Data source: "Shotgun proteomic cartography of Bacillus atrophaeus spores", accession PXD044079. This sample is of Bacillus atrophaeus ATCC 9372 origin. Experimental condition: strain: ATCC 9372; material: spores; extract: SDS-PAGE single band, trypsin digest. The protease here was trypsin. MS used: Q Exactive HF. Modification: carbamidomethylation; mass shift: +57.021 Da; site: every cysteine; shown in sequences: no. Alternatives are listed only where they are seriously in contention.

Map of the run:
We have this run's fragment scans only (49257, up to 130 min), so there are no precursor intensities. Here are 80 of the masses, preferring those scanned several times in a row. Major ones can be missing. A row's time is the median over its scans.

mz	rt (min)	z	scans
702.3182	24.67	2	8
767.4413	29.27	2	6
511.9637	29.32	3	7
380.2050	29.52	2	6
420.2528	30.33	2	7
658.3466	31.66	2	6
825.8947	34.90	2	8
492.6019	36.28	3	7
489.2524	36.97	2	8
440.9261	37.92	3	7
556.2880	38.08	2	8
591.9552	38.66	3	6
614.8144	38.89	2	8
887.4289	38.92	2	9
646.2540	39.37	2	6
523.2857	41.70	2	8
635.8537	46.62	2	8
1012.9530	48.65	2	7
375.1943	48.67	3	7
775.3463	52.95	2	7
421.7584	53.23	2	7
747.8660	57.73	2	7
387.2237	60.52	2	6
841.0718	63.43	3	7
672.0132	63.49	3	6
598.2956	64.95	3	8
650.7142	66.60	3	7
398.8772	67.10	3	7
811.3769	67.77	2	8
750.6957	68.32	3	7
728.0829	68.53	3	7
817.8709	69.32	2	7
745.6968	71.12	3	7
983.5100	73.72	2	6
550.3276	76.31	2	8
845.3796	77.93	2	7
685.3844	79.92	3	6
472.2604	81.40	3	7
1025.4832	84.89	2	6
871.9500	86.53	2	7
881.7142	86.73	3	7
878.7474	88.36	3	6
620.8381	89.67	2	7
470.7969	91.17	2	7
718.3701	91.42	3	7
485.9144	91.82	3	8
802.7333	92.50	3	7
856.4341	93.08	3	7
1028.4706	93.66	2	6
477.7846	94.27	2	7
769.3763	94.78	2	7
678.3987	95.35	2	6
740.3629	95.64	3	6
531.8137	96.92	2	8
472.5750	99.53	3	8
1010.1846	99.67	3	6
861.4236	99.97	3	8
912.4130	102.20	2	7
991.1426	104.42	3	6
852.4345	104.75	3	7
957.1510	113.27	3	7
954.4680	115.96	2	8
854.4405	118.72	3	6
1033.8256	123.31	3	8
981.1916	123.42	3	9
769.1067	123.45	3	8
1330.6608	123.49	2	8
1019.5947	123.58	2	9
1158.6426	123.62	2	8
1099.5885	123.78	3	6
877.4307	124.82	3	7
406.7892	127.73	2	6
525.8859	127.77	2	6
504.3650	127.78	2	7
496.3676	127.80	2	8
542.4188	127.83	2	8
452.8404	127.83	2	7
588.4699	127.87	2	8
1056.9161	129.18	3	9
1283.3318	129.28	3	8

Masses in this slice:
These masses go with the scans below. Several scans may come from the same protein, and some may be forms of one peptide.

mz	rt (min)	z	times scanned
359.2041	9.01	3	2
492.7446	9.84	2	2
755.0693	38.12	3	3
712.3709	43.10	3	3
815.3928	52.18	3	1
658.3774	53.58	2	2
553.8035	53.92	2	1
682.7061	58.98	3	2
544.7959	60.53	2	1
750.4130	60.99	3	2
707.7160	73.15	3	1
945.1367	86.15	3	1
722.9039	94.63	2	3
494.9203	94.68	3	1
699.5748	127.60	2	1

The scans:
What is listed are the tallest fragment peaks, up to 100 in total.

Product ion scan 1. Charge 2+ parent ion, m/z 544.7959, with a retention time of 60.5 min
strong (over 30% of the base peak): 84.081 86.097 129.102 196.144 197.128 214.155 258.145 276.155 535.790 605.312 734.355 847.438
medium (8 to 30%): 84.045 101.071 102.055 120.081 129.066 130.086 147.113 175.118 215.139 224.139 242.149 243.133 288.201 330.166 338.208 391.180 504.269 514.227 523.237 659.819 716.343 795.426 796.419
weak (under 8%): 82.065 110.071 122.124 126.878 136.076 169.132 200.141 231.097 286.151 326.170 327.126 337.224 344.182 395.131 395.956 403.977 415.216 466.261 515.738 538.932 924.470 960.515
Ions assigned: 86.10 imm. L/I | 129.10 y1-H2O | 605.31 y5 | 847.44 y7 | 214.16 a2 | 535.79 precursor-H2O 2+ | 276.16 y2 | 197.13 int TI-H2O | 84.08 imm. K-NH3 | 734.36 y6 | 258.15 y2-H2O | 147.11 y1 | 795.43 b7-H2O | 224.14 b2-H2O | 391.18 y3 | 243.13 int LE | 716.34 y6-H2O | 242.15 b2 | 102.06 imm. E | 130.09 y1-NH3 | 215.14 int TI | 84.05 imm. E-H2O | 504.27 y4 | 338.21 b3-NH3 | 101.07 a1 | 330.17 int TID | 337.22 b3-H2O | 326.17 int LET-H2O | 466.26 b4-H2O | 924.47 b8-H2O | 231.10 int ET | 960.52 y8 | 344.18 int LET | 415.22 y7-H2O 2+
Leading candidate: QILETIDEK
Estimated probability: 99%
Not ruled out: none

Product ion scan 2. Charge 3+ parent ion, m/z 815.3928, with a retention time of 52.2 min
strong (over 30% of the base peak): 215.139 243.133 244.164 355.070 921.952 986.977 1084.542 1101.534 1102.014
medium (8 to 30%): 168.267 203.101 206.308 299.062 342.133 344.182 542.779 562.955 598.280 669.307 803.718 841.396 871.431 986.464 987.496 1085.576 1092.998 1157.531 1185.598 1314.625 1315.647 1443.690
Ions assigned: 215.14 a2 | 243.13 b2 | 1101.53 y20 2+ | 1084.54 y10 | 244.16 y2 | 921.95 y17 2+ | 871.43 y16 2+ | 1185.60 y11 | 1443.69 y13 | 1093.00 y20-NH3 2+ | 1314.63 y12 | 542.78 y10 2+ | 1157.53 y21-NH3 2+ | 987.50 y9 | 344.18 b3 | 986.46 b17 2+
Leading candidate: IETEETLNAEETPEKQEASAPK
Estimated probability: 90%
Not ruled out: none

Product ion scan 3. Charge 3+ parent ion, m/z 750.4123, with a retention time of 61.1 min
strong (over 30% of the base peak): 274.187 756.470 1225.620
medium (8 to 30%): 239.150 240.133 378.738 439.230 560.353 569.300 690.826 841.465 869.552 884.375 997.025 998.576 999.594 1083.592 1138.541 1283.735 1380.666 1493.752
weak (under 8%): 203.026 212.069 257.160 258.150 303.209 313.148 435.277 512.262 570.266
Ions assigned: 756.47 y7 | 378.74 y7 2+ | 1138.54 b12 | 1380.67 b14 | 997.03 y20 2+ | 869.55 y8 | 569.30 b5 | 240.13 b2-NH3 | 239.15 b2-H2O | 1493.75 b15 | 560.35 y5 | 439.23 b9-H2O 2+ | 1283.74 y12 | 257.16 b2 | 435.28 y8 2+ | 313.15 int QPS | 303.21 y2 | 512.26 b11 2+
Leading candidate: KQPSQPASAAGDIEIPVTGVRK
Estimated probability: 90%
Not ruled out: none

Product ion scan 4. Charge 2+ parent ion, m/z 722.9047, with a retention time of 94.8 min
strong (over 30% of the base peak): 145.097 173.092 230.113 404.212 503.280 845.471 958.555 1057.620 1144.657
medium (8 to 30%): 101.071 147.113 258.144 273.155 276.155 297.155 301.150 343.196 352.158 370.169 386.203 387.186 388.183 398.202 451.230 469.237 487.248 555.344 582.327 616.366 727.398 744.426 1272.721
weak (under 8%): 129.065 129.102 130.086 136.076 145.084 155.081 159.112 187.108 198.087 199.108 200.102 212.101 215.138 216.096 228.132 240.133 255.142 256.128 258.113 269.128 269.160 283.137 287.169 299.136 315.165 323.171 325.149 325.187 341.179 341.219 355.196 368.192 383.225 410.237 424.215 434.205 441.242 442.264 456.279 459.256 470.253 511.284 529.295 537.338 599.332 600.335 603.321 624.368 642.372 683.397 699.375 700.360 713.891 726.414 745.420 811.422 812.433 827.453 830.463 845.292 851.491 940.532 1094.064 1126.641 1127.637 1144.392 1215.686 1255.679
Ions assigned: 958.56 y8 | 845.47 y7 | 230.11 b3 | 145.10 a2 | 173.09 b2 | 1144.66 y10 | 503.28 y4 | 404.21 y3 | 1057.62 y9 | 1272.72 y12 | 386.20 y3-H2O | 301.15 b4 | 616.37 y5 | 469.24 b6-H2O | 387.19 y3-NH3 | 273.16 a4 | 744.43 y6 | 276.16 y2 | 727.40 y6-NH3 | 370.17 b5-H2O | 258.14 y2-H2O | 582.33 b7-H2O | 388.18 b5 | 147.11 y1 | 101.07 imm. Q | 487.25 b6 | 343.20 int LTQ | 216.10 int GAS | 129.10 y1-H2O | 456.28 int LTQL | 212.10 b3-H2O | 283.14 b4-H2O | 940.53 y8-H2O | 198.09 int GAS-H2O | 187.11 int SV | 315.17 int GASV | 129.07 int AG | 1215.69 y11 | 459.26 a6 | 200.10 int AGA | 1127.64 y10-NH3 | 159.11 int SV-CO | 341.22 int QLV | 130.09 y1-NH3 | 442.26 int VLTQ | 325.19 int LTQ-H2O | 155.08 b2-H2O | 600.34 b7 | 228.13 int VQ | 215.14 int LT | 713.89 precursor-H2O 2+ | 1255.68 y12-NH3 | 1126.64 y10-H2O | 599.33 y5-NH3 | 726.41 y6-H2O | 827.45 y7-H2O | 811.42 b9-H2O
Leading candidate: TAGASVLTQLVQEK
Estimated probability: 99%
Not ruled out: none

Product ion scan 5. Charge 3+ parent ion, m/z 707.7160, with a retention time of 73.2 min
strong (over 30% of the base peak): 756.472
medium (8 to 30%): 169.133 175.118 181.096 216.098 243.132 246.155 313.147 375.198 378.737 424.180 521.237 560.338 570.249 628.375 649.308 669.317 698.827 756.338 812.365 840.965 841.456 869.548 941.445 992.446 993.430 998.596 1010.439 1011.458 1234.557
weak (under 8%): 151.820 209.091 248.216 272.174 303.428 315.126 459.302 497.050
Against scan 3, this peptide measures about 128.09 Da lighter. Recurring here: that scan's y7, y7 2+ and y8. Shifted by that mass: scan 3's b12 to 1010.44 (b11 here).
Ions assigned: 756.47 y7 | 378.74 y7 2+ | 1234.56 b13-H2O | 869.55 y8 | 1010.44 b11 | 840.97 y17 2+ | 998.60 y9 | 424.18 b4-NH3 | 313.15 b3 | 216.10 int SQ | 560.34 y5 | 521.24 b5-NH3 | 993.43 b11-NH3 | 243.13 int IE | 992.45 b11-H2O | 315.13 int AAGD | 459.30 y4 | 209.09 b2-NH3
Leading candidate: QPSQPASAAGDIEIPVTGVRK
Estimated probability: 90%
Not ruled out: none

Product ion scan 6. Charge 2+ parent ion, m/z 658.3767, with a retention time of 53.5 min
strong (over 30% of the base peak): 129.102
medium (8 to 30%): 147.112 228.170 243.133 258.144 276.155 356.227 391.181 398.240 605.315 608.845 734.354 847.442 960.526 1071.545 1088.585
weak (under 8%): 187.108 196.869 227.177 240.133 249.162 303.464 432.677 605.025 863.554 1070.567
Relative to scan 1, the neutral mass is about 227.16 Da heavier. Shared peaks include scan 1's y1, y2, y3, y5, y6, y7 and y8.
Ions assigned: 129.10 y1-H2O | 1088.59 y9 | 847.44 y7 | 960.53 y8 | 228.17 b2 | 356.23 b3 | 1071.55 y9-NH3 | 276.16 y2 | 608.85 y10 2+ | 734.35 y6 | 398.24 b7-NH3 2+ | 605.32 y5 | 258.14 y2-H2O | 243.13 int LE | 147.11 y1 | 391.18 y3 | 1070.57 y9-H2O | 227.18 int IL
Leading candidate: VKQILETIDEK
Estimated probability: 99%
Not ruled out: none

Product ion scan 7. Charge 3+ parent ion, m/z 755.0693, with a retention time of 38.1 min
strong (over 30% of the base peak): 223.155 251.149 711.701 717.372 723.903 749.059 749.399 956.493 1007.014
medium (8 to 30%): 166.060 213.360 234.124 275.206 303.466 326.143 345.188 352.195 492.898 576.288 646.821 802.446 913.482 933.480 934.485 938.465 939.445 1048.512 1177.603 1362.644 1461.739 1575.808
Ions assigned: 251.15 b2 | 1007.01 y18 2+ | 749.40 precursor-NH3 3+ | 717.37 y19 3+ | 749.06 precursor-H2O 3+ | 956.49 y17 2+ | 223.16 a2 | 275.21 y2 | 345.19 b6 2+ | 352.20 b3 | 1048.51 y9 | 1461.74 y13 | 934.49 y8 M+1 | 802.45 b7 | 576.29 b5 | 933.48 y8 | 326.14 int HTS
Leading candidate: IHTSHILVADKDTAEEVEKK
Estimated probability: 90%
Not ruled out: none

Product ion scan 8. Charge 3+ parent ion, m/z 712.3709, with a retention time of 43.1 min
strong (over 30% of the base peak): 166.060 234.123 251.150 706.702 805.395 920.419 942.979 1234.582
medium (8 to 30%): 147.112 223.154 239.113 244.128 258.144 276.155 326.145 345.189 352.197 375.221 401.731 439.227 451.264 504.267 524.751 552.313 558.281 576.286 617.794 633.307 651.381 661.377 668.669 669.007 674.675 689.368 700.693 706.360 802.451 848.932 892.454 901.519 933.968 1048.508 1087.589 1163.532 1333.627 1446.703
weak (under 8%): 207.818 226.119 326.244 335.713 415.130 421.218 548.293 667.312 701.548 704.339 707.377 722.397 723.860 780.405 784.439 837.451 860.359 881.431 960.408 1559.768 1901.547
Against scan 7, the neutral mass is about 128.10 Da lighter. The peaks in common include that scan's b2, b3, b5, b6 2+ and b7. Moved by the same mass, divided by the ion's charge: scan 7's y2 to 147.11 (y1 here), y8 to 805.40 (y7 here), y9 to 920.42 (y8 here), y13 to 1333.63 (y12 here), y17 2+ to 892.45 (y16 2+ here).
Ions assigned: 251.15 b2 | 942.98 y17 2+ | 920.42 y8 | 1234.58 y11 | 706.70 precursor-NH3 3+ | 805.40 y7 | 674.68 y18 3+ | 706.36 precursor-H2O 3+ | 439.23 b4 | 576.29 b5 | 276.16 y2 | 689.37 b6 | 223.15 a2 | 345.19 b6 2+ | 1333.63 y12 | 258.14 y2-H2O | 147.11 y1 | 933.97 y17-H2O 2+ | 401.73 b7 2+ | 326.15 int HTS | 1048.51 y9 | 1163.53 y10 | 848.93 y15 2+ | 892.45 y16 2+ | 802.45 b7 | 901.52 b8 | 375.22 y3 | 352.20 b3 | 504.27 y4 | 558.28 b5-H2O | 617.79 y11 2+ | 244.13 y4-NH3 2+ | 451.26 b8 2+ | 633.31 y5 | 239.11 int HT | 1087.59 b10 | 661.38 a6 | 704.34 y6 | 784.44 b7-H2O | 780.41 y14 2+ | 723.86 y13 2+ | 326.24 int ILV | 548.29 a5 | 707.38 b13-H2O 2+ | 421.22 b4-H2O
Leading candidate: IHTSHILVADKDTAEEVEK
Estimated probability: 99%
Not ruled out: none

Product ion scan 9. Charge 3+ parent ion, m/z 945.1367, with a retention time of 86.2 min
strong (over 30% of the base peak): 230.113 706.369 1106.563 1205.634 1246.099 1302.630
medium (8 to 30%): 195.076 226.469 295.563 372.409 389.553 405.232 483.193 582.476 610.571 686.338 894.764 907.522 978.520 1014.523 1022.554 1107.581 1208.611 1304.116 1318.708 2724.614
Ions assigned: 230.11 b2 | 1302.63 y22 2+ | 1246.10 y21 2+ | 1205.63 b11 | 1014.52 y17 2+ | 907.52 y7 | 1022.55 y8 | 1208.61 y10 | 686.34 y11 2+
Leading candidate: TQLGDQYSALKEQYGEDYLKEQVK
Estimated probability: 90%
Not ruled out: none

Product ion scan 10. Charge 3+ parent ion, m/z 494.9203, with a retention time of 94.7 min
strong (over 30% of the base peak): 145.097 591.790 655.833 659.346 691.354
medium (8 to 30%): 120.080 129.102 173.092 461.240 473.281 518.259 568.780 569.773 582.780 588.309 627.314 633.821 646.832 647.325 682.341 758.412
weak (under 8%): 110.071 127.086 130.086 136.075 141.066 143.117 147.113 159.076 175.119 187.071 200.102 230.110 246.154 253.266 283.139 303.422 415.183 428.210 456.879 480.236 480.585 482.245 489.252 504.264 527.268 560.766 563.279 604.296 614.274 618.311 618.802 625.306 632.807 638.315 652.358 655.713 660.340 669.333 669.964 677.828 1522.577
Ions assigned: nothing assigned
Leading candidate: not identified

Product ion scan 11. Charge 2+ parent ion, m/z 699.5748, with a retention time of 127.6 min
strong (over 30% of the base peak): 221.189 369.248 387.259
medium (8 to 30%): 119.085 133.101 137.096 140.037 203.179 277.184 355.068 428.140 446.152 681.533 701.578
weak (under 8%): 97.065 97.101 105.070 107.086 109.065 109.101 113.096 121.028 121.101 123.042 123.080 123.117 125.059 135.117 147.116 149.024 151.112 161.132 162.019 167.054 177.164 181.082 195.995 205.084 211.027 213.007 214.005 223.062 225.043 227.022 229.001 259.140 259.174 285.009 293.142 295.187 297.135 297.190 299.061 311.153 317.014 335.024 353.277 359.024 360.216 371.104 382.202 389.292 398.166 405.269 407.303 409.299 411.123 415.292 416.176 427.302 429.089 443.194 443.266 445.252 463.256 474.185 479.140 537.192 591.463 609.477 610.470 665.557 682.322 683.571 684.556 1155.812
Ions assigned: nothing assigned
Leading candidate: no reliable match

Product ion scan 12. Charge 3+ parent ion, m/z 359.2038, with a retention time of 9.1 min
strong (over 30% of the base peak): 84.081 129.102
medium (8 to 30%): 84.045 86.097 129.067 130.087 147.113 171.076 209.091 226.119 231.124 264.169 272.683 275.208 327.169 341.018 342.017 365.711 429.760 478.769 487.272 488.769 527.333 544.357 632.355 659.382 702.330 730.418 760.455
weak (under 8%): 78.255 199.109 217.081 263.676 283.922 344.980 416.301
Ions assigned: 129.10 y1-H2O | 84.08 imm. K-NH3 | 147.11 y1 | 84.05 imm. E-H2O | 275.21 y2 | 488.77 y8 2+ | 632.36 y5 | 760.46 y6 | 86.10 imm. L/I | 130.09 y1-NH3
Leading candidate: VTDKEIDKK
Estimated probability: 90%
Not ruled out: none
Likely interfering peptide: TDKADQLRK, charge 3, m/z 358.87; its peaks: 217.08 b2 | 416.30 y3 | 544.36 y4 | 659.38 y5 | 730.42 y6

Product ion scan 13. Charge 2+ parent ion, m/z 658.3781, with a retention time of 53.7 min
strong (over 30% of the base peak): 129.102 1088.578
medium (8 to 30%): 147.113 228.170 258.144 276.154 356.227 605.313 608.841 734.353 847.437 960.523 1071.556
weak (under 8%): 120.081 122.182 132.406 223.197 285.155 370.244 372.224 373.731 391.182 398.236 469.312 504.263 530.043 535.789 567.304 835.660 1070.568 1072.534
The same precursor as scan 6 and at about the same time. Shared peaks include that scan's y2, y3, y5, y6, y7, y8, y9 and y10 2+.
Ions assigned: 129.10 y1-H2O | 1088.58 y9 | 960.52 y8 | 228.17 b2 | 847.44 y7 | 1071.56 y9-NH3 | 356.23 b3 | 276.15 y2 | 734.35 y6 | 608.84 y10 2+ | 605.31 y5 | 258.14 y2-H2O | 147.11 y1 | 391.18 y3 | 1070.57 y9-H2O | 398.24 b7-NH3 2+ | 535.79 y9-H2O 2+ | 469.31 b4 | 504.26 y4 | 370.24 int KQI
Leading candidate: VKQILETIDEK
Estimated probability: 99%
Not ruled out: none

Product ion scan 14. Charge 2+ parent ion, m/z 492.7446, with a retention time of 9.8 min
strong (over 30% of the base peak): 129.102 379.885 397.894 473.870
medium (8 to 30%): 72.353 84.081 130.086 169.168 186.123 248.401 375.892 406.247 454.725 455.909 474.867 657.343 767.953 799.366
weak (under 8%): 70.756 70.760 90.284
Ions assigned: 129.10 y1-H2O | 84.08 imm. K-NH3 | 799.37 y6 | 186.12 b2 | 406.25 y3 | 130.09 y1-NH3
Leading candidate: GKYDDMKK
Estimated probability: 90%
Not ruled out: none

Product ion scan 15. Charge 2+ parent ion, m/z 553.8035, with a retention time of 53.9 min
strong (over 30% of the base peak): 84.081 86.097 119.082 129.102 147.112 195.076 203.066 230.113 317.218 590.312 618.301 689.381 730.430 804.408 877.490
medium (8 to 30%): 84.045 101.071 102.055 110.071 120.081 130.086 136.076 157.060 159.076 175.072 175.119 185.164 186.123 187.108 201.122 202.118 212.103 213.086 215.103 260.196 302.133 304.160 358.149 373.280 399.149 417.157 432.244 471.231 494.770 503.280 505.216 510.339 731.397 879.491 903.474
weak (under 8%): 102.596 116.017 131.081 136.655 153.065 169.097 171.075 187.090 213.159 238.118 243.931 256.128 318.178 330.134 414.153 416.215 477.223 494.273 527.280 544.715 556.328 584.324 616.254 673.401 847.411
Ions assigned: 230.11 b2 | 129.10 y1-H2O | 877.49 y7 | 86.10 imm. L/I | 147.11 y1 | 84.08 imm. K-NH3 | 730.43 y6 | 130.09 y1-NH3 | 505.22 int FGYH | 110.07 imm. H | 84.05 imm. Q-NH3 | 471.23 int GYHI | 120.08 imm. F | 260.20 y2 | 358.15 int GYH | 494.77 y8-NH3 2+ | 212.10 b2-H2O | 136.08 imm. Y | 503.28 y8 2+ | 510.34 y4 | 202.12 a2 | 101.07 imm. Q | 373.28 y3 | 213.09 b2-NH3 | 673.40 y5 | 847.41 b7
Leading candidate: TQFGYHIIK
Estimated probability: 99%
Not ruled out: none
Likely interfering peptide: SDVDVSADGLK, charge 2, m/z 553.27; its peaks: 203.07 b2 | 302.13 b3 | 317.22 y3 | 417.16 b4 | 432.24 y4 | 590.31 y6 | 689.38 y7 | 804.41 y8 | 903.47 y9

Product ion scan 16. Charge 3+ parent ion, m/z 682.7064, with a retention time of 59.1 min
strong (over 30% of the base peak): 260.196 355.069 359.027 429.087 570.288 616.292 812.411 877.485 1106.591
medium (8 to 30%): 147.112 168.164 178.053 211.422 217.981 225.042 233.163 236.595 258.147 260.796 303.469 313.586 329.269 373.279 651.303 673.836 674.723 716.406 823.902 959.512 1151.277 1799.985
Compared with scan 15, the neutral mass is about 939.50 Da heavier. The peaks in common include scan 15's y1, y2, y3 and y7.
Ions assigned: 616.29 b6 | 812.41 b8 | 260.20 y2 | 1106.59 y9 | 877.49 y7 | 147.11 y1 | 959.51 y17 2+ | 373.28 y3
Leading candidate: KGEVSDPVKTQFGYHIIK
Estimated probability: 90%
Not ruled out: none

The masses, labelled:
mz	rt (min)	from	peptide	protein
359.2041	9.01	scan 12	VTDKEIDKK	prsA
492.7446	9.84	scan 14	GKYDDMKK	prsA
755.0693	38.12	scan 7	IHTSHILVADKDTAEEVEKK	prsA
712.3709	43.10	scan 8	IHTSHILVADKDTAEEVEK	prsA
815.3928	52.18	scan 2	IETEETLNAEETPEKQEASAPK	Dihydrolipoamide acetyltransferase component of pyruvate dehydrogenase complex (A0ABM5LYI3)
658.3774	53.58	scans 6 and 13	VKQILETIDEK	Dihydrolipoamide acetyltransferase component of pyruvate dehydrogenase complex (A0ABM5LYI3)
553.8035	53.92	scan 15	TQFGYHIIK	prsA
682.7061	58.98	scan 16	KGEVSDPVKTQFGYHIIK	prsA
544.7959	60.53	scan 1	QILETIDEK	Dihydrolipoamide acetyltransferase component of pyruvate dehydrogenase complex (A0ABM5LYI3)
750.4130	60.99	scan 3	KQPSQPASAAGDIEIPVTGVRK	Dihydrolipoamide acetyltransferase component of pyruvate dehydrogenase complex (A0ABM5LYI3)
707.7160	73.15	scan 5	QPSQPASAAGDIEIPVTGVRK	Dihydrolipoamide acetyltransferase component of pyruvate dehydrogenase complex (A0ABM5LYI3)
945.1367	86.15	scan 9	TQLGDQYSALKEQYGEDYLKEQVK	prsA
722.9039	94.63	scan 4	TAGASVLTQLVQEK	prsA
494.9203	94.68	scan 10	unknown	-
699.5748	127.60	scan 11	unknown	-

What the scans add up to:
- Scans 1, 2, 3, 5, 6 and 13: 5 peptides of Dihydrolipoamide acetyltransferase component of pyruvate dehydrogenase complex (BATR1942_10320, A0ABM5LYI3). These scans cover residues 77-98, 179-200 and 406-416 of its 420 residues.
- Scans 4, 7, 8, 9, 12, 14, 15 and 16: 8 peptides of Foldase protein PrsA (prsA, A0ABM5LUI5). These scans cover residues 48-61, 69-77, 83-106, 137-156, 205-222 and 228-235 of its 284 residues.